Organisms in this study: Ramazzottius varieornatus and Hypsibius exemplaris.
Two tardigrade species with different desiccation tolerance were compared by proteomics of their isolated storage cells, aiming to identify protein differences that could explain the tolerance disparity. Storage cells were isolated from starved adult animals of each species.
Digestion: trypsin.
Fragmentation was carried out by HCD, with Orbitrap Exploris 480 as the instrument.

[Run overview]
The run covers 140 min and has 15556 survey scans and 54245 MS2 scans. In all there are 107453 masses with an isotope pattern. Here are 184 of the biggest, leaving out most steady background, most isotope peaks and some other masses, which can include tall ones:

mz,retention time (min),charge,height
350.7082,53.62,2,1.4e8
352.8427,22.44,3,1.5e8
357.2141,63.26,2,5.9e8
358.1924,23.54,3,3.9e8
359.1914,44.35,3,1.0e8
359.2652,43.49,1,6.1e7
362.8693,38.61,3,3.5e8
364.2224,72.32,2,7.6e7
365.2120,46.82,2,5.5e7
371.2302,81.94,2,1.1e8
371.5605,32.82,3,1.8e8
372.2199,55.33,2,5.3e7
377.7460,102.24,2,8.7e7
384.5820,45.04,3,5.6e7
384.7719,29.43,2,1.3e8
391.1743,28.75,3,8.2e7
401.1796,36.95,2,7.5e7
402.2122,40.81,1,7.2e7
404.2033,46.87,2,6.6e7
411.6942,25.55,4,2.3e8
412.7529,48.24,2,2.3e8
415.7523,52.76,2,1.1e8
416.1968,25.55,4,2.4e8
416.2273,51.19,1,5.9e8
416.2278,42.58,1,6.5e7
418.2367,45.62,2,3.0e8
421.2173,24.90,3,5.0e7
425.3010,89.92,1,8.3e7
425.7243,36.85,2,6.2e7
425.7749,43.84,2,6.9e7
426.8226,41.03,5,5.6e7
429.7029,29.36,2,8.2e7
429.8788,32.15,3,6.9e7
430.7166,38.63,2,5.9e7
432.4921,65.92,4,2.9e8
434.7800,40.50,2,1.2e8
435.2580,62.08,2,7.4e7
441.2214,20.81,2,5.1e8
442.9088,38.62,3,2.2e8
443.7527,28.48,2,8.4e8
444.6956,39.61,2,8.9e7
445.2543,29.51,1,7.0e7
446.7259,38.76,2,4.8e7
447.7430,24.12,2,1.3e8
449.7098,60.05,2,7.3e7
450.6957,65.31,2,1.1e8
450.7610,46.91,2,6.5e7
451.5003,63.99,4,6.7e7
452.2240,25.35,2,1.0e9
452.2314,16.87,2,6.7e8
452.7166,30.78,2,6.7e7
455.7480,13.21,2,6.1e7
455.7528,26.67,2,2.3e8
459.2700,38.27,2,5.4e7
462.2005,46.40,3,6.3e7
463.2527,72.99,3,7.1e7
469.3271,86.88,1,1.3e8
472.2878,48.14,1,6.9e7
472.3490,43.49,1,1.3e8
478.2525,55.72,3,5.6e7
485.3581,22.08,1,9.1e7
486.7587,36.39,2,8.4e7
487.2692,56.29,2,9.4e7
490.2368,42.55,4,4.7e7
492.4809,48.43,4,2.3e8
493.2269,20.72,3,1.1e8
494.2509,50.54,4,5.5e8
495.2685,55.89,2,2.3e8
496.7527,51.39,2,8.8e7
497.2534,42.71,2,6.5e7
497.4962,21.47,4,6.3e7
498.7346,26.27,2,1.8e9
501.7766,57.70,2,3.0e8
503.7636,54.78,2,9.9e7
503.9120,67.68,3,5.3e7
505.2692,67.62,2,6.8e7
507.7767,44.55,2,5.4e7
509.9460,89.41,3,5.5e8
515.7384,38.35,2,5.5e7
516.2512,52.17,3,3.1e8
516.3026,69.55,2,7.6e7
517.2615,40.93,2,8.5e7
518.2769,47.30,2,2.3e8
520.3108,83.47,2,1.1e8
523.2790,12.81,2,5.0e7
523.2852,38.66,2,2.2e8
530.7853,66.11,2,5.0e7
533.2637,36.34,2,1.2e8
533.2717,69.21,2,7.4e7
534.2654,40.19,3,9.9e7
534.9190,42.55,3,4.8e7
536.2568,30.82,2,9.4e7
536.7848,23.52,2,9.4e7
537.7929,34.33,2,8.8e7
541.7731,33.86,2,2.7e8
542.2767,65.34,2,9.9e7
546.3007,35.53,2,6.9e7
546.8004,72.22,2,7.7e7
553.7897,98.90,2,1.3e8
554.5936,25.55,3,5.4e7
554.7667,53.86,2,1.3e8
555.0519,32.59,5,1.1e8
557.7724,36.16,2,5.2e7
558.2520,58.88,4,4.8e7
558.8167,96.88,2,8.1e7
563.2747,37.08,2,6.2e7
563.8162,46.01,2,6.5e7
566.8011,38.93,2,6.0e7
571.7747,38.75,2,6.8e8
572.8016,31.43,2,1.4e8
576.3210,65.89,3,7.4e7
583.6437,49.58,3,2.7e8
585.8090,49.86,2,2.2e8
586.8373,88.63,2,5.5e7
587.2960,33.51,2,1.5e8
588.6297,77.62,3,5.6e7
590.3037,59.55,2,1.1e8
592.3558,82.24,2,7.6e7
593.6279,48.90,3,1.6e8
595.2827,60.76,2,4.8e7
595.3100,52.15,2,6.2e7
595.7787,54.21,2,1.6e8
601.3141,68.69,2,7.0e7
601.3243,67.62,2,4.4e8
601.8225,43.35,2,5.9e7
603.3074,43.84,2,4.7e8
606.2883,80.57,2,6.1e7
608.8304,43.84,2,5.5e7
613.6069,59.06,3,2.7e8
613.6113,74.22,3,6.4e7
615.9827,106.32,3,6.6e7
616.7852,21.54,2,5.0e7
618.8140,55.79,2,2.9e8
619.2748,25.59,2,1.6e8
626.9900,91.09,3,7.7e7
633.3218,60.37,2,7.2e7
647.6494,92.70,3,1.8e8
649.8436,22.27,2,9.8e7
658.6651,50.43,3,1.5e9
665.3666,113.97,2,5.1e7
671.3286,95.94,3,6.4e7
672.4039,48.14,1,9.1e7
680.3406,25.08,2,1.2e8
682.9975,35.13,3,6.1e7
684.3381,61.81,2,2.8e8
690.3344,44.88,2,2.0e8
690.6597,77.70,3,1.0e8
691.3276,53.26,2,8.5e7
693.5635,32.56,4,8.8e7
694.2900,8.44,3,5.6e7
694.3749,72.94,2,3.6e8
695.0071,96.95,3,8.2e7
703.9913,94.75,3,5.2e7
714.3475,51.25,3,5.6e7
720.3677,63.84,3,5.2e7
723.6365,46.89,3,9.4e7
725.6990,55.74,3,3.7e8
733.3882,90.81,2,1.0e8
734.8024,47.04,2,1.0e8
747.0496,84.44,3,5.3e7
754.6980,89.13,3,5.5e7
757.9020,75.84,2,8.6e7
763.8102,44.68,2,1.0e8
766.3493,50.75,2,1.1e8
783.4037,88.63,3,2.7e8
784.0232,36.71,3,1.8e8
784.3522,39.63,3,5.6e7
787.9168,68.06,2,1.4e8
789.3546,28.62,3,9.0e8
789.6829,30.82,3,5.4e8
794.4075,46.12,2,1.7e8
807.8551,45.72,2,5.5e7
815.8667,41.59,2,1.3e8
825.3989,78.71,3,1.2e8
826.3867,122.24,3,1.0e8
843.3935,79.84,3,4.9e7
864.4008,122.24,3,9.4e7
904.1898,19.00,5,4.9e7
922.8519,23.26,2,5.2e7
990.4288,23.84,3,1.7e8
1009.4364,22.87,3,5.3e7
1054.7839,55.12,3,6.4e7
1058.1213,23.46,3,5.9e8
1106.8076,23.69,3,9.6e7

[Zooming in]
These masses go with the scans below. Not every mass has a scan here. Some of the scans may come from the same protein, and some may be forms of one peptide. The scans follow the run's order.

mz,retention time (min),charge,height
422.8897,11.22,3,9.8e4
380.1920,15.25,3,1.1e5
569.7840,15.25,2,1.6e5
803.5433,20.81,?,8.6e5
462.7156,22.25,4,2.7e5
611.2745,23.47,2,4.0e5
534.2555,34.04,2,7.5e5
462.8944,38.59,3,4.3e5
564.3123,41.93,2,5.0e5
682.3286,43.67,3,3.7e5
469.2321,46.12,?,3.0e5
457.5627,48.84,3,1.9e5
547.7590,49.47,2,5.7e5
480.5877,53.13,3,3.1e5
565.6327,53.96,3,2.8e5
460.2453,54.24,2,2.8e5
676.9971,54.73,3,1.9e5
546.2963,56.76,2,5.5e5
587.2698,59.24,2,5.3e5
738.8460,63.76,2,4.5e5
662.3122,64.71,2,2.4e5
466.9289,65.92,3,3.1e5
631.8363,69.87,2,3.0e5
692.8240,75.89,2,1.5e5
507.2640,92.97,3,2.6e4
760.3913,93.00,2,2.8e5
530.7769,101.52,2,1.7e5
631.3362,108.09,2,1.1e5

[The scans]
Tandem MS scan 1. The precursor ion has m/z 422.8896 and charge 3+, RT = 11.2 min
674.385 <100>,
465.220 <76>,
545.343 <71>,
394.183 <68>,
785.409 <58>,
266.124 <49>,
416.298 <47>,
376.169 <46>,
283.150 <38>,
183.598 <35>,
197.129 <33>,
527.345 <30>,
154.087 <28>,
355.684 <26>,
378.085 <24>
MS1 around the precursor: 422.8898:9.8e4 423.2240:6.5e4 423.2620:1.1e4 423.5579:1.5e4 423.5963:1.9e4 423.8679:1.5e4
Likeliest peptide: HQQAQEELRK
Certainty: very strong, 99%
From: Laminin subunit beta-1 (RvY_04999-1, A0A1D1V080)
Assigned peaks:
| m/z | ion |
|---|---|
| 416.298 | y(3) |
| 545.343 | y(4) |
| 674.385 | y(5) |
| 266.124 | b(2) |
| 394.183 | b(3) |
| 465.220 | b(4) |
| 785.409 | y(6)-NH3 |
| 376.169 | b(3)-H2O |

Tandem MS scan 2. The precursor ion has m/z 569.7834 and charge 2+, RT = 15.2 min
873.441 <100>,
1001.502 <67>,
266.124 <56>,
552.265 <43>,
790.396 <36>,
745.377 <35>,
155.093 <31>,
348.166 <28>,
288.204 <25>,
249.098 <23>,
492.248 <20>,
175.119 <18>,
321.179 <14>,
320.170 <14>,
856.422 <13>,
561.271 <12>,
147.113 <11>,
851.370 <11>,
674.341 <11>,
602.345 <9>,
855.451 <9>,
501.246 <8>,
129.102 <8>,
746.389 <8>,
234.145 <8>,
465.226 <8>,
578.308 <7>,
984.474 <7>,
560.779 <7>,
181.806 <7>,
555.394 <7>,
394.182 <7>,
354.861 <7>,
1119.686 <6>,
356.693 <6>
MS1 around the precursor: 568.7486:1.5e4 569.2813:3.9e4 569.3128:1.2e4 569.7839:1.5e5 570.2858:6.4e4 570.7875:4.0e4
Compared with scan 1, the neutral mass is about 128.09 Da lighter. The peaks in common include scan 1's b(2), b(3) and b(4). Shifted by that mass: that scan's y(3) to 288.204 (y(2) here).
Likeliest peptide: HQQAQEELR
Certainty: very strong, 99%
From: Laminin subunit beta-1 (RvY_04999-1, A0A1D1V080)
Assigned peaks:
| m/z | ion |
|---|---|
| 175.119 | y(1) |
| 288.204 | y(2) |
| 674.341 | y(5) |
| 745.377 | y(6) |
| 873.441 | y(7) |
| 1001.502 | y(8) |
| 501.246 | y(8)++ |
| 266.124 | b(2) |
| 394.182 | b(3) |
| 465.226 | b(4) |
| 851.370 | b(7) |
| 856.422 | y(7)-NH3 |
| 984.474 | y(8)-NH3 |
| 492.248 | y(8)-H2O++ |
| 249.098 | b(2)-NH3 |
| 560.779 | p-H2O++ |
| 561.271 | p-NH3++ |

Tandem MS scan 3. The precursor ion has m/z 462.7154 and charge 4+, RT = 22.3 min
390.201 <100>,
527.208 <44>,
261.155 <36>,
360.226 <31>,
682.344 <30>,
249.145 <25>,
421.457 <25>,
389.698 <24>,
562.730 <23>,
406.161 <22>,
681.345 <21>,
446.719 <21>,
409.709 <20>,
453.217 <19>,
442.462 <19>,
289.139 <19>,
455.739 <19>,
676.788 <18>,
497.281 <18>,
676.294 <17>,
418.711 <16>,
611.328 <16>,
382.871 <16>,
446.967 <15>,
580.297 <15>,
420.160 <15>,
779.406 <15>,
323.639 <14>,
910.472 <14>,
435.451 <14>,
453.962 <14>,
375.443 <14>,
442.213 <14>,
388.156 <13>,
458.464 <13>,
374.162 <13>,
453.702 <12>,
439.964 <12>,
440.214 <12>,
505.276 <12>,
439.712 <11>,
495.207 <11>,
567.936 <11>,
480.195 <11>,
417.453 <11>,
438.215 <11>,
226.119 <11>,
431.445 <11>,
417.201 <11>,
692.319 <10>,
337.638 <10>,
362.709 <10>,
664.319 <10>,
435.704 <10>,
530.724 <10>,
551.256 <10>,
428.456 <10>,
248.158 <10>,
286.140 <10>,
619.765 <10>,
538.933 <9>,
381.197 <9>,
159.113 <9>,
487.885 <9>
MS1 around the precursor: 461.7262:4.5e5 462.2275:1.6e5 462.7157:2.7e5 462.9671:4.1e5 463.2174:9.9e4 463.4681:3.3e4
Likeliest peptide: M(ox)SDHGGTHVDALNHVNK
Certainty: very strong, 99%
From: Cyclase (RvY_06251-1, A0A1D1UYF9)
Assigned peaks:
| m/z | ion |
|---|---|
| 261.155 | y(2) |
| 360.226 | y(3) |
| 497.281 | y(4) |
| 249.145 | y(4)++ |
| 611.328 | y(5) |
| 362.709 | y(6)++ |
| 910.472 | y(8) |
| 455.739 | y(8)++ |
| 505.276 | y(9)++ |
| 382.871 | y(10)+++ |
| 681.345 | y(13)++ |
| 375.443 | y(14)++++ |
| 420.160 | b(8)++ |
| 527.208 | b(10)++ |
| 562.730 | b(11)++ |
| 676.294 | b(13)++ |
| 446.719 | p-CH4SO++++ |
| 458.464 | p-NH3++++ |
| 286.140 | internal VDA |
| 446.967 | p-CH4SO++++ M+1 |

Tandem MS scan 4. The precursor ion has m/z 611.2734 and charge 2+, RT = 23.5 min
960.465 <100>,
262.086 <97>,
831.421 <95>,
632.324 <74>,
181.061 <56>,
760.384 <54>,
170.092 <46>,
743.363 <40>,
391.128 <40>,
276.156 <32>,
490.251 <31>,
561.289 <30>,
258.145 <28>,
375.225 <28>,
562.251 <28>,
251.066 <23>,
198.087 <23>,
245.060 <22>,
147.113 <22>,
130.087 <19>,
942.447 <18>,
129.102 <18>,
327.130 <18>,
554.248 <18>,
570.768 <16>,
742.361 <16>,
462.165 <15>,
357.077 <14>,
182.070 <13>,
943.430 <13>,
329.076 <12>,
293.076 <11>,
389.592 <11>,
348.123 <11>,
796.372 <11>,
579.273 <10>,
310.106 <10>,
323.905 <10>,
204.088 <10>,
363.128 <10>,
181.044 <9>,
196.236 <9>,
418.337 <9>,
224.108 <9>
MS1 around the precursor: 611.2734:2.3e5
Likeliest peptide: NM(ox)EAQAADVEK
Certainty: very strong, 99%
From: Laminin subunit beta-1 (RvY_04999-1, A0A1D1V080)
Assigned peaks:
| m/z | ion |
|---|---|
| 147.113 | y(1) |
| 276.156 | y(2) |
| 375.225 | y(3) |
| 490.251 | y(4) |
| 561.289 | y(5) |
| 632.324 | y(6) |
| 760.384 | y(7) |
| 831.421 | y(8) |
| 960.465 | y(9) |
| 554.248 | y(10)++ |
| 262.086 | b(2) |
| 391.128 | b(3) |
| 462.165 | b(4) |
| 129.102 | y(1)-H2O |
| 130.087 | y(1)-NH3 |
| 258.145 | y(2)-H2O |
| 743.363 | y(7)-NH3 |
| 942.447 | y(9)-H2O |
| 943.430 | y(9)-NH3 |
| 198.087 | b(2)-CH4SO |
| 245.060 | b(2)-NH3 |
| 327.130 | b(3)-CH4SO |
| 579.273 | p-CH4SO++ |
| 348.123 | internal M(ox)EA |

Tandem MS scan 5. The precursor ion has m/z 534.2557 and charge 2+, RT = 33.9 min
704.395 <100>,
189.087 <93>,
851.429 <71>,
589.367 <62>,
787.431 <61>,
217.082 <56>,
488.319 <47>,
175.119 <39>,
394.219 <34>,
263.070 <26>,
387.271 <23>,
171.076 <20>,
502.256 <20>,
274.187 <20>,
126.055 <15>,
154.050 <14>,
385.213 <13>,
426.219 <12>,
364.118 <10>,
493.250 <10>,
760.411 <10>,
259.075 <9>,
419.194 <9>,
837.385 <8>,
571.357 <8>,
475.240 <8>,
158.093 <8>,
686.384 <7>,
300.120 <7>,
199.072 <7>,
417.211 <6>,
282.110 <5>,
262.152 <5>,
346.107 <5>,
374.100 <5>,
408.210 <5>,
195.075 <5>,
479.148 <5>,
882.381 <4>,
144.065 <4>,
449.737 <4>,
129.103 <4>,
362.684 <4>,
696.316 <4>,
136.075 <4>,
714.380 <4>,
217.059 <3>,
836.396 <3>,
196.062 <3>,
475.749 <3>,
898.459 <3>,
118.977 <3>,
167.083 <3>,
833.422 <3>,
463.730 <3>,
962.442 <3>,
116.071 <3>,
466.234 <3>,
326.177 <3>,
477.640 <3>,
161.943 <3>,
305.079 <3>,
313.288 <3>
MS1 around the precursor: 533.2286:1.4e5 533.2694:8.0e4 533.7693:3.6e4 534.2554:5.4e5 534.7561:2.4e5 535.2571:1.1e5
Likeliest peptide: SEM(ox)DTTLVR
Certainty: very strong, 99%
From: T-complex protein 1 subunit zeta (RvY_12547-1, A0A1D1VJV3)
Assigned peaks:
| m/z | ion |
|---|---|
| 175.119 | y(1) |
| 274.187 | y(2) |
| 387.271 | y(3) |
| 488.319 | y(4) |
| 589.367 | y(5) |
| 704.395 | y(6) |
| 851.429 | y(7) |
| 426.219 | y(7)++ |
| 217.082 | b(2) |
| 364.118 | b(3) |
| 479.148 | b(4) |
| 158.093 | y(1)-NH3 |
| 571.357 | y(5)-H2O |
| 686.384 | y(6)-H2O |
| 787.431 | y(7)-CH4SO |
| 833.422 | y(7)-H2O |
| 394.219 | y(7)-CH4SO++ |
| 417.211 | y(7)-H2O++ |
| 199.072 | b(2)-H2O |
| 300.120 | b(3)-CH4SO |
| 346.107 | b(3)-H2O |
| 189.087 | a(2) |
| 502.256 | p-CH4SO++ |
| 263.070 | internal M(ox)D |

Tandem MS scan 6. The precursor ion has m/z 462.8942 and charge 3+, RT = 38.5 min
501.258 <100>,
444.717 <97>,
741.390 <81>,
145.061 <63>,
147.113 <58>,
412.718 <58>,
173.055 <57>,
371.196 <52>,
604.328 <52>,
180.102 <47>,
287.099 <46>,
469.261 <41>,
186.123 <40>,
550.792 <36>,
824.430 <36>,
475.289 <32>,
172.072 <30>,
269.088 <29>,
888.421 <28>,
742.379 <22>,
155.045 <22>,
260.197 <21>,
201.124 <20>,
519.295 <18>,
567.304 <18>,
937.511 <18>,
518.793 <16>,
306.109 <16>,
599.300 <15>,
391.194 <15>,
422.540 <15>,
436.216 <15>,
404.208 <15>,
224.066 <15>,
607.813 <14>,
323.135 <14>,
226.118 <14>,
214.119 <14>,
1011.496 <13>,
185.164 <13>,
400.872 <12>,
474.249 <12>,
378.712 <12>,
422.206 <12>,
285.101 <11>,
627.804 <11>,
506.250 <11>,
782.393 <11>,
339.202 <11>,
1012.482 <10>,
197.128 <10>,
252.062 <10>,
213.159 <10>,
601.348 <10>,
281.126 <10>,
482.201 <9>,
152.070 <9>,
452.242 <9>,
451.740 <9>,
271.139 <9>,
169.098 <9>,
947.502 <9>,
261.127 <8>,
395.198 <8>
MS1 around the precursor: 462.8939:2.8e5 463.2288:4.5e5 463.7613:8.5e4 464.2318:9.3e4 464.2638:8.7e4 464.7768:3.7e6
Likeliest peptide: DGNVLM(ox)HESQIK
Certainty: very strong, 99%
From: T-complex protein 1 subunit zeta (RvY_12547-1, A0A1D1VJV3)
Assigned peaks:
| m/z | ion |
|---|---|
| 147.113 | y(1) |
| 260.197 | y(2) |
| 475.289 | y(4) |
| 604.328 | y(5) |
| 741.390 | y(6) |
| 371.196 | y(6)++ |
| 888.421 | y(7) |
| 444.717 | y(7)++ |
| 501.258 | y(8)++ |
| 550.792 | y(9)++ |
| 607.813 | y(10)++ |
| 173.055 | b(2) |
| 287.099 | b(3) |
| 824.430 | y(7)-CH4SO |
| 412.718 | y(7)-CH4SO++ |
| 937.511 | y(8)-CH4SO |
| 469.261 | y(8)-CH4SO++ |
| 518.793 | y(9)-CH4SO++ |
| 599.300 | y(10)-NH3++ |
| 627.804 | y(11)-NH3++ |
| 155.045 | b(2)-H2O |
| 269.088 | b(3)-H2O |
| 145.061 | a(2) |
| 172.072 | internal GN |
| 185.164 | internal VL-CO |
| 186.123 | internal NV-CO |
| 213.159 | internal VL |
| 214.119 | internal NV |
| 261.127 | internal LM(ox) |
| 271.139 | internal GNV |
| 285.101 | internal M(ox)H |
| 482.201 | internal HESQ |
| 519.295 | y(9)-CH4SO++ M+1 |

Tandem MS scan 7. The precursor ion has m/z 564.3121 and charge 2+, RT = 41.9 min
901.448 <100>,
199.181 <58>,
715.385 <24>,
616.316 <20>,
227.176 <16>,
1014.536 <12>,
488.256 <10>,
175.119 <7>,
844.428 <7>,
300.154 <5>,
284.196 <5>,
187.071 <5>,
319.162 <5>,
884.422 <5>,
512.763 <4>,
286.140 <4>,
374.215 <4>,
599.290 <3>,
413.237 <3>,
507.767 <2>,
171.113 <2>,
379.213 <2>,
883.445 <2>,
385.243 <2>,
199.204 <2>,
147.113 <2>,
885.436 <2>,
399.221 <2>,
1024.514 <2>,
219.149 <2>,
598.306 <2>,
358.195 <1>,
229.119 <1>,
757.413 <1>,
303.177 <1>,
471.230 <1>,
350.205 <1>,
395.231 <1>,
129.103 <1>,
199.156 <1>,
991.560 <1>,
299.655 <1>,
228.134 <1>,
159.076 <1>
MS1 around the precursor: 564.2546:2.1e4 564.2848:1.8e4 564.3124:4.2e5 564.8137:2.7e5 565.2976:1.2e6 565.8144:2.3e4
Likeliest peptide: LLGEVQNAQR
Certainty: very strong, 99%
From: Laminin subunit beta-1 (RvY_04999-1, A0A1D1V080)
Assigned peaks:
| m/z | ion |
|---|---|
| 175.119 | y(1) |
| 303.177 | y(2) |
| 374.215 | y(3) |
| 488.256 | y(4) |
| 616.316 | y(5) |
| 715.385 | y(6) |
| 358.195 | y(6)++ |
| 844.428 | y(7) |
| 901.448 | y(8) |
| 1014.536 | y(9) |
| 507.767 | y(9)++ |
| 227.176 | b(2) |
| 284.196 | b(3) |
| 413.237 | b(4) |
| 471.230 | y(4)-NH3 |
| 599.290 | y(5)-NH3 |
| 883.445 | y(8)-H2O |
| 884.422 | y(8)-NH3 |
| 395.231 | b(4)-H2O |
| 199.181 | a(2) |
| 385.243 | a(4) |
| 159.076 | internal GE-CO |
| 171.113 | internal LG |
| 187.071 | internal GE |
| 228.134 | internal VQ |
| 229.119 | internal EV |
| 286.140 | internal GEV |
| 300.154 | internal LGE |
| 399.221 | internal LGEV |

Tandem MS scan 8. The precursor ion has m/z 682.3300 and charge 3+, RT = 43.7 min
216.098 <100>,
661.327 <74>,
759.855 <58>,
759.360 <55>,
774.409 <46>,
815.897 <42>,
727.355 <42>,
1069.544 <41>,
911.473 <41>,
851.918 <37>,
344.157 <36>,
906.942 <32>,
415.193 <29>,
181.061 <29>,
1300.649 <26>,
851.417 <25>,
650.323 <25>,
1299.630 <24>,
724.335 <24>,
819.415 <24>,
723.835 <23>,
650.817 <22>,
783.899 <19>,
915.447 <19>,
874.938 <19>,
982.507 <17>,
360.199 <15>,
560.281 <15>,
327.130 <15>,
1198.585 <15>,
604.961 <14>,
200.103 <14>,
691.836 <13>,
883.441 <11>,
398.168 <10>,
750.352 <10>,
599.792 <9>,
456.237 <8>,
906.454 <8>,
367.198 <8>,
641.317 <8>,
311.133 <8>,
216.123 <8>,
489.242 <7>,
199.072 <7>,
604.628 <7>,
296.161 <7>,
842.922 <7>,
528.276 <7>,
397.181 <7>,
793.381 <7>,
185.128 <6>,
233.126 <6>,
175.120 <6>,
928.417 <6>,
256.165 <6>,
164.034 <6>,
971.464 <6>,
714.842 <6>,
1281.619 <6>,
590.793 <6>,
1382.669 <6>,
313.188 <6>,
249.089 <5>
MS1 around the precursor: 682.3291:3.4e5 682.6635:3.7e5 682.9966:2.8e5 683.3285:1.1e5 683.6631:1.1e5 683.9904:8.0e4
Likeliest peptide: SQQALAM(ox)TESAHITAENAR
Certainty: very strong, 99%
From: Laminin subunit beta-1 (RvY_04999-1, A0A1D1V080)
Assigned peaks:
| m/z | ion |
|---|---|
| 175.120 | y(1) |
| 360.199 | y(3) |
| 489.242 | y(4) |
| 560.281 | y(5) |
| 661.327 | y(6) |
| 774.409 | y(7) |
| 911.473 | y(8) |
| 456.237 | y(8)++ |
| 982.507 | y(9) |
| 1069.544 | y(10) |
| 1198.585 | y(11) |
| 599.792 | y(11)++ |
| 1299.630 | y(12) |
| 650.323 | y(12)++ |
| 723.835 | y(13)++ |
| 759.360 | y(14)++ |
| 815.897 | y(15)++ |
| 851.417 | y(16)++ |
| 915.447 | y(17)++ |
| 216.098 | b(2) |
| 344.157 | b(3) |
| 415.193 | b(4) |
| 528.276 | b(5) |
| 590.793 | y(11)-H2O++ |
| 1281.619 | y(12)-H2O |
| 641.317 | y(12)-H2O++ |
| 1382.669 | y(13)-CH4SO |
| 691.836 | y(13)-CH4SO++ |
| 714.842 | y(13)-H2O++ |
| 727.355 | y(14)-CH4SO++ |
| 750.352 | y(14)-H2O++ |
| 783.899 | y(15)-CH4SO++ |
| 819.415 | y(16)-CH4SO++ |
| 883.441 | y(17)-CH4SO++ |
| 906.454 | y(17)-H2O++ |
| 906.942 | y(17)-NH3++ |
| 199.072 | b(2)-NH3 |
| 327.130 | b(3)-NH3 |
| 397.181 | b(4)-H2O |
| 398.168 | b(4)-NH3 |
| 185.128 | internal AL |
| 200.103 | internal QA |
| 249.089 | internal M(ox)T |
| 256.165 | internal ALA |
| 313.188 | internal QAL |
| 724.335 | y(13)++ M+1 |
| 759.855 | y(14)++ M+1 |
| 851.918 | y(16)++ M+1 |

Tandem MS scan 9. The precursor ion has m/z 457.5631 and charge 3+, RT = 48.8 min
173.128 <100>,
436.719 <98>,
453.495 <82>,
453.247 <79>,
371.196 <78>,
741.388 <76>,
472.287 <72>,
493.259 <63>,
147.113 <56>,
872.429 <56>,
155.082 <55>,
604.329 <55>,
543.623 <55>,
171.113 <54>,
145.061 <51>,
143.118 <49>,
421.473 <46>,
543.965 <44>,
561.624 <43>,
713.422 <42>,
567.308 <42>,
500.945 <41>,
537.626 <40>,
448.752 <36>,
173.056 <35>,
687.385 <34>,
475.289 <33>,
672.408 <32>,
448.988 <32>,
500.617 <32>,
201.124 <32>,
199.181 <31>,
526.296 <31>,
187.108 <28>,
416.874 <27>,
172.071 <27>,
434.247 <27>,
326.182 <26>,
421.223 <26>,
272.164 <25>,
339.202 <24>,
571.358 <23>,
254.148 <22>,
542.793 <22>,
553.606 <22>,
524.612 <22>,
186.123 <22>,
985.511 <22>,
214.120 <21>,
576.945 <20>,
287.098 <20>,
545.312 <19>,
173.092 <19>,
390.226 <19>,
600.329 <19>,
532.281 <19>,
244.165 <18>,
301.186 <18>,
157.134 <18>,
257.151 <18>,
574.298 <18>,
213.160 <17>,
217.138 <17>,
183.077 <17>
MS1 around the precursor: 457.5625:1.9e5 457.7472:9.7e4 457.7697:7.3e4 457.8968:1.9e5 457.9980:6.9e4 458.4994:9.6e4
Against scan 6, this peptide measures about 15.99 Da lighter. Shared peaks include scan 6's b(2), b(3), y(1), y(4), y(5), y(6) and y(6)++. Shifted by that mass, divided by the ion's charge: scan 6's y(7) to 872.429, y(7)++ to 436.719, y(8)++ to 493.259, y(9)++ to 542.793.
Likeliest peptide: DGNVLMHESQIK
Certainty: very strong, 99%
From: T-complex protein 1 subunit zeta (RvY_12547-1, A0A1D1VJV3)
Assigned peaks:
| m/z | ion |
|---|---|
| 147.113 | y(1) |
| 475.289 | y(4) |
| 604.329 | y(5) |
| 741.388 | y(6) |
| 371.196 | y(6)++ |
| 872.429 | y(7) |
| 436.719 | y(7)++ |
| 985.511 | y(8) |
| 493.259 | y(8)++ |
| 542.793 | y(9)++ |
| 173.056 | b(2) |
| 287.098 | b(3) |
| 145.061 | a(2) |

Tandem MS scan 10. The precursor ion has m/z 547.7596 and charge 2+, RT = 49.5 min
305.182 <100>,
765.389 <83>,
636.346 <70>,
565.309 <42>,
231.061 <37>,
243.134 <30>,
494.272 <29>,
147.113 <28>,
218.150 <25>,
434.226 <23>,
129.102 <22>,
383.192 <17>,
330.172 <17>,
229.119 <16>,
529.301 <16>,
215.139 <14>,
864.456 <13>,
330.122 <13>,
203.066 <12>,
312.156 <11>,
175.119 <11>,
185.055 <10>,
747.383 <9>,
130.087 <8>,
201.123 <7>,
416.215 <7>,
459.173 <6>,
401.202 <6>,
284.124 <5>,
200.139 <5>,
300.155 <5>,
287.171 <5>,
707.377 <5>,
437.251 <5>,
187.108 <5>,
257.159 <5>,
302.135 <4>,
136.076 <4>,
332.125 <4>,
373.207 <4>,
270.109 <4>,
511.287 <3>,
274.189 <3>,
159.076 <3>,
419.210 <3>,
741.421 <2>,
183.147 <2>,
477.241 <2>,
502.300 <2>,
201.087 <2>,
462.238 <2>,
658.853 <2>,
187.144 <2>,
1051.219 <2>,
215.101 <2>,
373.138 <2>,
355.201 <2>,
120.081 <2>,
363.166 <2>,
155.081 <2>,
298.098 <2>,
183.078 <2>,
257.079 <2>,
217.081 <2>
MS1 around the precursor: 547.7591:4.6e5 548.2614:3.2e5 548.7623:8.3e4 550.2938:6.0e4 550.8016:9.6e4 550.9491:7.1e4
Likeliest peptide: DDVEAAGYVR
Certainty: very strong, 99%
From: Carboxypeptidase (RvY_10443-1, A0A1D1VLS9)
Assigned peaks:
| m/z | ion |
|---|---|
| 175.119 | y(1) |
| 274.189 | y(2) |
| 437.251 | y(3) |
| 494.272 | y(4) |
| 565.309 | y(5) |
| 636.346 | y(6) |
| 765.389 | y(7) |
| 864.456 | y(8) |
| 231.061 | b(2) |
| 459.173 | b(4) |
| 257.159 | y(2)-NH3 |
| 477.241 | y(4)-NH3 |
| 747.383 | y(7)-H2O |
| 203.066 | a(2) |
| 302.135 | a(3) |
| 183.078 | internal EA-H2O |
| 187.108 | internal DV-CO |
| 201.087 | internal EA |
| 201.123 | internal VE-CO |
| 215.101 | internal DV |
| 229.119 | internal VE |
| 300.155 | internal VEA |
| 363.166 | internal AAGY |
| 136.076 | imm(Y) |

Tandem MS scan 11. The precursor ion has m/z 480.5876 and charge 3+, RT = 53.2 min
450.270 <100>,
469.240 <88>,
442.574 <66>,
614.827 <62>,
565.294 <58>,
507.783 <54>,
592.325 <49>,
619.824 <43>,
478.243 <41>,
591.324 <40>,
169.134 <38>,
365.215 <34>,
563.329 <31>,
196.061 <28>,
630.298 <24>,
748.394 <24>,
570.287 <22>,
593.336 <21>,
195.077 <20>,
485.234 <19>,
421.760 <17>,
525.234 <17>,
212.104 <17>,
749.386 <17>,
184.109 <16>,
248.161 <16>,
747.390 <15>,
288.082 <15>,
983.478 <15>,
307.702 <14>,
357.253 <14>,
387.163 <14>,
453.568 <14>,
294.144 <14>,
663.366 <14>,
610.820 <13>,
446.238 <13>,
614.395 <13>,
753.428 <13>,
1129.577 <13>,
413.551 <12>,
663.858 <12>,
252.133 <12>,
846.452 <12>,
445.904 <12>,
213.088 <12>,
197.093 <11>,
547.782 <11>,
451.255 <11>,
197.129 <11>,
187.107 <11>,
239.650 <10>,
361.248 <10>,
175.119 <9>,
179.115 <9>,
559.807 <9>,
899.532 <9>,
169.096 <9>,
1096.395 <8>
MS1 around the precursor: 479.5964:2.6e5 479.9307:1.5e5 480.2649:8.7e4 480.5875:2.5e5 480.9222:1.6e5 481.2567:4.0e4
Likeliest peptide: NPVDDGIDRTPLK
Certainty: very strong, 99%
From: Cyclase (RvY_06251-1, A0A1D1UYF9)
Assigned peaks:
| m/z | ion |
|---|---|
| 357.253 | y(3) |
| 614.395 | y(5) |
| 307.702 | y(5)++ |
| 365.215 | y(6)++ |
| 421.760 | y(7)++ |
| 899.532 | y(8) |
| 450.270 | y(8)++ |
| 507.783 | y(9)++ |
| 1129.577 | y(10) |
| 565.294 | y(10)++ |
| 614.827 | y(11)++ |
| 663.366 | y(12)++ |
| 442.574 | y(12)+++ |
| 212.104 | b(2) |
| 195.077 | b(2)-NH3 |
| 294.144 | b(3)-NH3 |
| 184.109 | a(2) |
| 288.082 | internal DDG |

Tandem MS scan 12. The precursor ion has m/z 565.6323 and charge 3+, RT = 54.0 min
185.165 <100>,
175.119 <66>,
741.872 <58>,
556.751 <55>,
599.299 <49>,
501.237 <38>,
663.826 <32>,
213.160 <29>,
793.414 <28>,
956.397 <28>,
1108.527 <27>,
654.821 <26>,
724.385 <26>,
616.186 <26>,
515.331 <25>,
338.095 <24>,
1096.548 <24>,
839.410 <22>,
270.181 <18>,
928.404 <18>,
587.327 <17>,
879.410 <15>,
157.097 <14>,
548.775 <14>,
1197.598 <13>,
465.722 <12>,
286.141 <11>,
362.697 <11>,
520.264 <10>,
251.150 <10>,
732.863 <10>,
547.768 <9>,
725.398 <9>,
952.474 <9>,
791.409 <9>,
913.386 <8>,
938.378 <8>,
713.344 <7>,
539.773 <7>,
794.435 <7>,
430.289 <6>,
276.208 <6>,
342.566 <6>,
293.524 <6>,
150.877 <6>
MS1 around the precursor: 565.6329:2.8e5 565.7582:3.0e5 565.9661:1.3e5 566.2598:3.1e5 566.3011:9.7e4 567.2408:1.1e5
Likeliest peptide: LVGVETGSIDHGQGGLR
Certainty: very strong, 99%
From: Cyclase (RvY_06251-1, A0A1D1UYF9)
Assigned peaks:
| m/z | ion |
|---|---|
| 175.119 | y(1) |
| 587.327 | y(6) |
| 724.385 | y(7) |
| 362.697 | y(7)++ |
| 839.410 | y(8) |
| 520.264 | y(10)++ |
| 1096.548 | y(11) |
| 548.775 | y(11)++ |
| 1197.598 | y(12) |
| 599.299 | y(12)++ |
| 663.826 | y(13)++ |
| 741.872 | y(15)++ |
| 791.409 | y(16)++ |
| 213.160 | b(2) |
| 270.181 | b(3) |
| 539.773 | y(11)-H2O++ |
| 654.821 | y(13)-H2O++ |
| 732.863 | y(15)-H2O++ |
| 185.165 | a(2) |
| 157.097 | internal VG |
| 286.141 | internal GVE |

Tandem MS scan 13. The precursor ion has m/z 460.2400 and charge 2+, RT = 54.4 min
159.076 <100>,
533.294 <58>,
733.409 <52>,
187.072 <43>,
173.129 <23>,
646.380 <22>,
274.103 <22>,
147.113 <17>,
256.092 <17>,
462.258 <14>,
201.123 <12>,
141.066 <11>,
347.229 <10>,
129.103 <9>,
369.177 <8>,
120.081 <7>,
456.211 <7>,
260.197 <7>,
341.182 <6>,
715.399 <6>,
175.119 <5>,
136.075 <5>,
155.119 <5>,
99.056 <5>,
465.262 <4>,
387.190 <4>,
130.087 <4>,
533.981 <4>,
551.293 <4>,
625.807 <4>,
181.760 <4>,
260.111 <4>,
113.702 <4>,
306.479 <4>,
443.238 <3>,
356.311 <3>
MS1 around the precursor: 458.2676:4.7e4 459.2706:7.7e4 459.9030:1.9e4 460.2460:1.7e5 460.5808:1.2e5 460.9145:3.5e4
Likeliest peptide: DASIADSLK
Certainty: very strong, 99%
From: Laminin subunit beta-1 (RvY_04999-1, A0A1D1V080)
Assigned peaks:
| m/z | ion |
|---|---|
| 147.113 | y(1) |
| 260.197 | y(2) |
| 347.229 | y(3) |
| 462.258 | y(4) |
| 533.294 | y(5) |
| 646.380 | y(6) |
| 733.409 | y(7) |
| 187.072 | b(2) |
| 274.103 | b(3) |
| 387.190 | b(4) |
| 129.103 | y(1)-H2O |
| 130.087 | y(1)-NH3 |
| 715.399 | y(7)-H2O |
| 256.092 | b(3)-H2O |
| 369.177 | b(4)-H2O |
| 159.076 | a(2) |
| 173.129 | internal SI-CO |
| 201.123 | internal SI |

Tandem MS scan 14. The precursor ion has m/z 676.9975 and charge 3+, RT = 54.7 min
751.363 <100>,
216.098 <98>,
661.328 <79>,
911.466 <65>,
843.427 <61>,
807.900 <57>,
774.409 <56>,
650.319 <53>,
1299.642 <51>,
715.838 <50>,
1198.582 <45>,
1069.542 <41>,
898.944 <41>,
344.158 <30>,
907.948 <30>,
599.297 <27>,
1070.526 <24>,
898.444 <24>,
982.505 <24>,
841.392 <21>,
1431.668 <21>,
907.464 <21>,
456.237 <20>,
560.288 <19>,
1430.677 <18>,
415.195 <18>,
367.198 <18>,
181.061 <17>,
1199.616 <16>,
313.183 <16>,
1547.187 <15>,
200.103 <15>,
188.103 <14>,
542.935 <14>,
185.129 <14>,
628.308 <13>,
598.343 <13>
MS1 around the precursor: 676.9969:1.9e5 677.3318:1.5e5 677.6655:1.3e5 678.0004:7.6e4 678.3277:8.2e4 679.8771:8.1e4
Compared with scan 8, the neutral mass is about 16.00 Da lighter. The peaks in common include that scan's y(7), y(8), y(8)++, y(9), y(10), y(11), y(12) and y(12)++. Shifted by that mass, divided by the ion's charge: that scan's y(13)++ to 715.838, y(14)++ to 751.363, y(15)++ to 807.900, y(16)++ to 843.427, y(17)++ to 907.464.
Likeliest peptide: SQQALAMTESAHITAENAR
Certainty: very strong, 99%
From: Laminin subunit beta-1 (RvY_04999-1, A0A1D1V080)
Assigned peaks:
| m/z | ion |
|---|---|
| 560.288 | y(5) |
| 661.328 | y(6) |
| 774.409 | y(7) |
| 911.466 | y(8) |
| 456.237 | y(8)++ |
| 982.505 | y(9) |
| 1069.542 | y(10) |
| 1198.582 | y(11) |
| 1299.642 | y(12) |
| 650.319 | y(12)++ |
| 1430.677 | y(13) |
| 715.838 | y(13)++ |
| 751.363 | y(14)++ |
| 807.900 | y(15)++ |
| 843.427 | y(16)++ |
| 907.464 | y(17)++ |
| 216.098 | b(2) |
| 344.158 | b(3) |
| 415.195 | b(4) |
| 898.444 | y(17)-H2O++ |
| 898.944 | y(17)-NH3++ |
| 188.103 | a(2) |
| 185.129 | internal AL |
| 200.103 | internal QA |

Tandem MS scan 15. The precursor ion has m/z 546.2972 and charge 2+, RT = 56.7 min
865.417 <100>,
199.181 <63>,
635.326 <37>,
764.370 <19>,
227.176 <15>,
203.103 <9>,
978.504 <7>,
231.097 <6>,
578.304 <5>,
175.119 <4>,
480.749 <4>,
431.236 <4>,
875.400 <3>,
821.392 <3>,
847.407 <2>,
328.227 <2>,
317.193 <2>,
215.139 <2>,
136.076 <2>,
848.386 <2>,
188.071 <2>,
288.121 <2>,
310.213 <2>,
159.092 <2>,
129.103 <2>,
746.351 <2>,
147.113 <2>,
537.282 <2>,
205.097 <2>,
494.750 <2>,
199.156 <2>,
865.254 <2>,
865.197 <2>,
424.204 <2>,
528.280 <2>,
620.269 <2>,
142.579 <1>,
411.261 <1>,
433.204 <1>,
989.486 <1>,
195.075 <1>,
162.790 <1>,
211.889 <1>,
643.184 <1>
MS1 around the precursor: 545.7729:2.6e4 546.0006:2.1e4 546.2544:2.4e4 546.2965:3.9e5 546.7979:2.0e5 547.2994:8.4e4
Likeliest peptide: LITEGFNAAR
Certainty: very strong, 99%
From: T-complex protein 1 subunit zeta (RvY_12547-1, A0A1D1VJV3)
Assigned peaks:
| m/z | ion |
|---|---|
| 175.119 | y(1) |
| 317.193 | y(3) |
| 431.236 | y(4) |
| 578.304 | y(5) |
| 635.326 | y(6) |
| 764.370 | y(7) |
| 865.417 | y(8) |
| 978.504 | y(9) |
| 227.176 | b(2) |
| 328.227 | b(3) |
| 847.407 | y(8)-H2O |
| 848.386 | y(8)-NH3 |
| 424.204 | y(8)-H2O++ |
| 480.749 | y(9)-H2O++ |
| 310.213 | b(3)-H2O |
| 199.181 | a(2) |
| 203.103 | internal TE-CO |
| 205.097 | internal GF |
| 215.139 | internal IT |
| 231.097 | internal TE |
| 288.121 | internal TEG |

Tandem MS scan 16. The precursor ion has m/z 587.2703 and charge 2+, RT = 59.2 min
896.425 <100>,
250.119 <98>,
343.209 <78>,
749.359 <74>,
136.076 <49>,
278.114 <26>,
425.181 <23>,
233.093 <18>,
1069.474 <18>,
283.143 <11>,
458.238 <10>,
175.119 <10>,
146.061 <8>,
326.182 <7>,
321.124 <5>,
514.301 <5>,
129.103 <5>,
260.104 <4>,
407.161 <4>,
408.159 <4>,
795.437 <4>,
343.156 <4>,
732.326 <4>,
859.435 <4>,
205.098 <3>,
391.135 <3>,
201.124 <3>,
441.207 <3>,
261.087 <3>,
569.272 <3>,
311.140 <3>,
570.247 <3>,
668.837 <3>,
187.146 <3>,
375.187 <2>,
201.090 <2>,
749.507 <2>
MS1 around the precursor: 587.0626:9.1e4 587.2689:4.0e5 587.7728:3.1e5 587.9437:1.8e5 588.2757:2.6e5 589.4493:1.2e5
Likeliest peptide: NYFYQDPAR
Certainty: very strong, 99%
From: Laminin subunit beta-1 (RvY_04999-1, A0A1D1V080)
Assigned peaks:
| m/z | ion |
|---|---|
| 175.119 | y(1) |
| 343.209 | y(3) |
| 458.238 | y(4) |
| 749.359 | y(6) |
| 375.187 | y(6)++ |
| 896.425 | y(7) |
| 278.114 | b(2) |
| 425.181 | b(3) |
| 326.182 | y(3)-NH3 |
| 441.207 | y(4)-NH3 |
| 569.272 | y(5)-NH3 |
| 732.326 | y(6)-NH3 |
| 260.104 | b(2)-H2O |
| 261.087 | b(2)-NH3 |
| 408.159 | b(3)-NH3 |
| 250.119 | a(2) |
| 283.143 | internal YF-CO |
| 311.140 | internal YF |
| 136.076 | imm(Y) |

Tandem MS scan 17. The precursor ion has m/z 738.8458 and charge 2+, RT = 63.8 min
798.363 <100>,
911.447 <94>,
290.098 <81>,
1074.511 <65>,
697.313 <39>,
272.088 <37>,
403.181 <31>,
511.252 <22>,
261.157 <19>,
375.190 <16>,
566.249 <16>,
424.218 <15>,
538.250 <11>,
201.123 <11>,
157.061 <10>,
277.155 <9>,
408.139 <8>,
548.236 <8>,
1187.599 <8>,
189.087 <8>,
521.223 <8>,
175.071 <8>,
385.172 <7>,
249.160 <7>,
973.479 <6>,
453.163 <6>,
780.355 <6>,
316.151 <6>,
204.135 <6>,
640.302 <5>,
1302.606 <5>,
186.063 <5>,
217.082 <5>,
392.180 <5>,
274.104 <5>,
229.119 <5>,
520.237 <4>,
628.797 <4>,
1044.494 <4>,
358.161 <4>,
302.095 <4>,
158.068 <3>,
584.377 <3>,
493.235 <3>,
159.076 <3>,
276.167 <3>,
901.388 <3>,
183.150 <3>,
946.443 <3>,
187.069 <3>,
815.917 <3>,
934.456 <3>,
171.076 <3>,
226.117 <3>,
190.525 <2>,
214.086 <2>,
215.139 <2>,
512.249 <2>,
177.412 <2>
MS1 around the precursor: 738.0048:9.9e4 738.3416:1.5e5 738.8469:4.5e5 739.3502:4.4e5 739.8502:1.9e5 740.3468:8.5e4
Likeliest peptide: SSDLYITGESYGGK
Certainty: very strong, 99%
From: Carboxypeptidase (RvY_10443-1, A0A1D1VLS9)
Assigned peaks:
| m/z | ion |
|---|---|
| 204.135 | y(2) |
| 261.157 | y(3) |
| 424.218 | y(4) |
| 511.252 | y(5) |
| 640.302 | y(6) |
| 697.313 | y(7) |
| 798.363 | y(8) |
| 911.447 | y(9) |
| 1074.511 | y(10) |
| 1187.599 | y(11) |
| 1302.606 | y(12) |
| 175.071 | b(2) |
| 290.098 | b(3) |
| 403.181 | b(4) |
| 566.249 | b(5) |
| 493.235 | y(5)-H2O |
| 780.355 | y(8)-H2O |
| 157.061 | b(2)-H2O |
| 272.088 | b(3)-H2O |
| 385.172 | b(4)-H2O |
| 548.236 | b(5)-H2O |
| 375.190 | a(4) |
| 538.250 | a(5) |
| 159.076 | internal TG |
| 189.087 | internal ES-CO |
| 201.123 | internal DL-CO |
| 215.139 | internal IT |
| 217.082 | internal ES |
| 229.119 | internal DL |
| 249.160 | internal LY-CO |
| 274.104 | internal GES |
| 277.155 | internal LY |
| 316.151 | internal SDL |
| 392.180 | internal DLY |

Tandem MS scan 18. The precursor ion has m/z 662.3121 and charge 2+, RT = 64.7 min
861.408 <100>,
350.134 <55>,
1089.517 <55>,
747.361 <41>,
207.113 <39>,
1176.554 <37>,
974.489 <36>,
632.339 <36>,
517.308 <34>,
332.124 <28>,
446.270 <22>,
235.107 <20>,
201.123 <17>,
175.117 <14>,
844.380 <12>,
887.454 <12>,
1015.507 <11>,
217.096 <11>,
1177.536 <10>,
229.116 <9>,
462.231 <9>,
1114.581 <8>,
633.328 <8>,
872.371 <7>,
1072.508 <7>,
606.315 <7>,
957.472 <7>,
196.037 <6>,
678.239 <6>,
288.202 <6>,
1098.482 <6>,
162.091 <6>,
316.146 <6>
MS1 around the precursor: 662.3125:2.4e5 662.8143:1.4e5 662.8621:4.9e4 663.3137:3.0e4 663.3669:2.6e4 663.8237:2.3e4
Likeliest peptide: FSDLNDDASALR
Certainty: very strong, 99%
From: Laminin subunit beta-1 (RvY_04999-1, A0A1D1V080)
Assigned peaks:
| m/z | ion |
|---|---|
| 175.117 | y(1) |
| 288.202 | y(2) |
| 446.270 | y(4) |
| 517.308 | y(5) |
| 632.339 | y(6) |
| 747.361 | y(7) |
| 861.408 | y(8) |
| 974.489 | y(9) |
| 1089.517 | y(10) |
| 1176.554 | y(11) |
| 235.107 | b(2) |
| 350.134 | b(3) |
| 844.380 | y(8)-NH3 |
| 957.472 | y(9)-NH3 |
| 1072.508 | y(10)-NH3 |
| 217.096 | b(2)-H2O |
| 332.124 | b(3)-H2O |
| 207.113 | a(2) |
| 201.123 | internal DL-CO |
| 229.116 | internal DL |

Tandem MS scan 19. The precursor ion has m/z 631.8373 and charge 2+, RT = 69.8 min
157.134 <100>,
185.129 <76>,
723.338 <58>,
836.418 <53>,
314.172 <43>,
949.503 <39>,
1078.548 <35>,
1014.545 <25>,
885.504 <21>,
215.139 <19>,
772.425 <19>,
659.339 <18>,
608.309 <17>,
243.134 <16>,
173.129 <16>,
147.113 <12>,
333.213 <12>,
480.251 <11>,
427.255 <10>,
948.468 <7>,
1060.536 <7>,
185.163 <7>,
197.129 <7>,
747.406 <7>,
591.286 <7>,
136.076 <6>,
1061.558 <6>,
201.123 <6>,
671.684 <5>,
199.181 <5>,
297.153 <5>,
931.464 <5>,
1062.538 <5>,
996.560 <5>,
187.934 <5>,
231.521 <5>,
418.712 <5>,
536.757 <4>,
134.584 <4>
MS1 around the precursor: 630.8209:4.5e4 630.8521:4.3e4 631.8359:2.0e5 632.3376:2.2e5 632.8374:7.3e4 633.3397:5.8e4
Likeliest peptide: ALELLDQM(ox)SVK
Certainty: very strong, 99%
From: T-complex protein 1 subunit zeta (RvY_12547-1, A0A1D1VJV3)
Assigned peaks:
| m/z | ion |
|---|---|
| 147.113 | y(1) |
| 333.213 | y(3) |
| 480.251 | y(4) |
| 608.309 | y(5) |
| 723.338 | y(6) |
| 836.418 | y(7) |
| 418.712 | y(7)++ |
| 949.503 | y(8) |
| 1078.548 | y(9) |
| 185.129 | b(2) |
| 314.172 | b(3) |
| 427.255 | b(4) |
| 591.286 | y(5)-NH3 |
| 659.339 | y(6)-CH4SO |
| 772.425 | y(7)-CH4SO |
| 885.504 | y(8)-CH4SO |
| 1014.545 | y(9)-CH4SO |
| 1060.536 | y(9)-H2O |
| 157.134 | a(2) |
| 215.139 | internal LE-CO |
| 243.134 | internal LE |

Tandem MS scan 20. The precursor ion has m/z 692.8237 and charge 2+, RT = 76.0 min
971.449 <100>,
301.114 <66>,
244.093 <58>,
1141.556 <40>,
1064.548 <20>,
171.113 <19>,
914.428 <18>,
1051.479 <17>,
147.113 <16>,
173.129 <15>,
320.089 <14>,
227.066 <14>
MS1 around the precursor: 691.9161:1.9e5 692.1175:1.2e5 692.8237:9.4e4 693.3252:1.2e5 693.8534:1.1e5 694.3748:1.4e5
Likeliest peptide: DQGIGGAYEAEFK
Certainty: strong, 90%
From: Laminin subunit beta-1 (RvY_04999-1, A0A1D1V080)
Assigned peaks:
| m/z | ion |
|---|---|
| 147.113 | y(1) |
| 914.428 | y(8) |
| 971.449 | y(9) |
| 1141.556 | y(11) |
| 244.093 | b(2) |
| 301.114 | b(3) |
| 227.066 | b(2)-NH3 |
| 171.113 | internal GI |

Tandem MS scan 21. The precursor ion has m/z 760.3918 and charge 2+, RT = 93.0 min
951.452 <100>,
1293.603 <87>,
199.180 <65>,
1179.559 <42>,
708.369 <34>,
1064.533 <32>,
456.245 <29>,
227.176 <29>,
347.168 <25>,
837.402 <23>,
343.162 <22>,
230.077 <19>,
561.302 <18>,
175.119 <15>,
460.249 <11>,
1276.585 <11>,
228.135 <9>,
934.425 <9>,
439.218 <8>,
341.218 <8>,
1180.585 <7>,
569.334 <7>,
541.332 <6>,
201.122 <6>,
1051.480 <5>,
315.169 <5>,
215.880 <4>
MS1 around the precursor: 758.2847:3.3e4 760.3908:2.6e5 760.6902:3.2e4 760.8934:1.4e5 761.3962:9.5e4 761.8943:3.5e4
Likeliest peptide: LLNDINEFTIGDR
Certainty: very strong, 99%
From: Laminin subunit beta-1 (RvY_04999-1, A0A1D1V080)
Assigned peaks:
| m/z | ion |
|---|---|
| 175.119 | y(1) |
| 347.168 | y(3) |
| 460.249 | y(4) |
| 561.302 | y(5) |
| 708.369 | y(6) |
| 837.402 | y(7) |
| 951.452 | y(8) |
| 1064.533 | y(9) |
| 1179.559 | y(10) |
| 1293.603 | y(11) |
| 227.176 | b(2) |
| 341.218 | b(3) |
| 456.245 | b(4) |
| 569.334 | b(5) |
| 934.425 | y(8)-NH3 |
| 1276.585 | y(11)-NH3 |
| 439.218 | b(4)-NH3 |
| 199.180 | a(2) |
| 541.332 | a(5) |
| 228.135 | internal LN |
| 230.077 | internal ND |
| 343.162 | internal LND |

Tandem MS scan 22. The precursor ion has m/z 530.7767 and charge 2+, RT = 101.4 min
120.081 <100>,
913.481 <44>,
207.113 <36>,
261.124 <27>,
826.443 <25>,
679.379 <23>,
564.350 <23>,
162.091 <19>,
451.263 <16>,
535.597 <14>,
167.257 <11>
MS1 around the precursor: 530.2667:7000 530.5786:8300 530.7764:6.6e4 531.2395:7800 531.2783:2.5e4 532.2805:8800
Likeliest peptide: FSFDLIYR
Certainty: very strong, 99%
From: Carboxypeptidase (RvY_10443-1, A0A1D1VLS9)
Assigned peaks:
| m/z | ion |
|---|---|
| 451.263 | y(3) |
| 564.350 | y(4) |
| 679.379 | y(5) |
| 826.443 | y(6) |
| 913.481 | y(7) |
| 207.113 | a(2) |
| 120.081 | imm(F) |

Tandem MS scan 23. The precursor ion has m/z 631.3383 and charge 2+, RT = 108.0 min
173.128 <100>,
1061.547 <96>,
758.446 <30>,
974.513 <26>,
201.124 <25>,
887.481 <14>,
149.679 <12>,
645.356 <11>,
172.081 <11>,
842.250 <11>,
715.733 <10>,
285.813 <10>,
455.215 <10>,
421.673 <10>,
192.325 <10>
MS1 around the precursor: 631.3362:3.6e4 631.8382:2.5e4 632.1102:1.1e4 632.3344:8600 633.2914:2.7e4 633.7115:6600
Likeliest peptide: SISSEIDELLR
Certainty: strong, 95%
From: Laminin subunit beta-1 (RvY_04999-1, A0A1D1V080)
Assigned peaks:
| m/z | ion |
|---|---|
| 645.356 | y(5) |
| 758.446 | y(6) |
| 887.481 | y(7) |
| 974.513 | y(8) |
| 1061.547 | y(9) |
| 201.124 | b(2) |
| 173.128 | a(2) |

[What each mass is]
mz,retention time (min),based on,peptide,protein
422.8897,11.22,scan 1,HQQAQEELRK,Laminin subunit beta-1 (A0A1D1V080)
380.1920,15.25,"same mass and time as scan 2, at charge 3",HQQAQEELR,Laminin subunit beta-1 (A0A1D1V080)
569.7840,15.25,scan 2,HQQAQEELR,Laminin subunit beta-1 (A0A1D1V080)
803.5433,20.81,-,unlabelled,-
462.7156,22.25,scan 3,M(ox)SDHGGTHVDALNHVNK,Cyclase (A0A1D1UYF9)
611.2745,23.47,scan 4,NM(ox)EAQAADVEK,Laminin subunit beta-1 (A0A1D1V080)
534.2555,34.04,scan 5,SEM(ox)DTTLVR,T-complex protein 1 subunit zeta (A0A1D1VJV3)
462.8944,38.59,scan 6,DGNVLM(ox)HESQIK,T-complex protein 1 subunit zeta (A0A1D1VJV3)
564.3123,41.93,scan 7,LLGEVQNAQR,Laminin subunit beta-1 (A0A1D1V080)
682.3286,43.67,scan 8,SQQALAM(ox)TESAHITAENAR,Laminin subunit beta-1 (A0A1D1V080)
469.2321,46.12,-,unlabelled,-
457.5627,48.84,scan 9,DGNVLMHESQIK,T-complex protein 1 subunit zeta (A0A1D1VJV3)
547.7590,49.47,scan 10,DDVEAAGYVR,Carboxypeptidase (A0A1D1VLS9)
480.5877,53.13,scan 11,NPVDDGIDRTPLK,Cyclase (A0A1D1UYF9)
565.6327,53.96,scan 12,LVGVETGSIDHGQGGLR,Cyclase (A0A1D1UYF9)
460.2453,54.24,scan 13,DASIADSLK,Laminin subunit beta-1 (A0A1D1V080)
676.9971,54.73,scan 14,SQQALAMTESAHITAENAR,Laminin subunit beta-1 (A0A1D1V080)
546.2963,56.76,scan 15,LITEGFNAAR,T-complex protein 1 subunit zeta (A0A1D1VJV3)
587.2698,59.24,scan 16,NYFYQDPAR,Laminin subunit beta-1 (A0A1D1V080)
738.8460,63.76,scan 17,SSDLYITGESYGGK,Carboxypeptidase (A0A1D1VLS9)
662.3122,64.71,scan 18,FSDLNDDASALR,Laminin subunit beta-1 (A0A1D1V080)
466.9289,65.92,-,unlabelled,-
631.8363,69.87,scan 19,ALELLDQM(ox)SVK,T-complex protein 1 subunit zeta (A0A1D1VJV3)
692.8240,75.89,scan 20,DQGIGGAYEAEFK,Laminin subunit beta-1 (A0A1D1V080)
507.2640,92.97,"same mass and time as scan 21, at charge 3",LLNDINEFTIGDR,Laminin subunit beta-1 (A0A1D1V080)
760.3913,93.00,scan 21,LLNDINEFTIGDR,Laminin subunit beta-1 (A0A1D1V080)
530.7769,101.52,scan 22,FSFDLIYR,Carboxypeptidase (A0A1D1VLS9)
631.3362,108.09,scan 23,SISSEIDELLR,Laminin subunit beta-1 (A0A1D1V080)

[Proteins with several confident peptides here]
- Scans 1, 2, 4, 7, 8, 13, 14, 16, 18, 20, 21 and 23: 11 peptides of Laminin subunit beta-1 (RvY_04999-1, A0A1D1V080). These scans cover residues 379-387, 1197-1209, 1281-1292, 1441-1450, 1452-1470, 1483-1495, 1547-1555, 1658-1668, 1677-1686 and 1736-1746 of its 1767 residues.
- Scans 3, 11 and 12: 3 peptides of Cyclase (RvY_06251-1, A0A1D1UYF9). These scans cover residues 85-114 and 207-223 of its 279 residues.
- Scans 5, 6, 9, 15 and 19: 4 peptides of T-complex protein 1 subunit zeta (RvY_12547-1, A0A1D1VJV3). These scans cover residues 59-70, 118-127, 130-140 and 201-209 of its 538 residues.
- Scans 10, 17 and 22: 3 peptides of Carboxypeptidase (RvY_10443-1, A0A1D1VLS9). These scans cover residues 217-230, 445-454 and 481-488 of its 497 residues.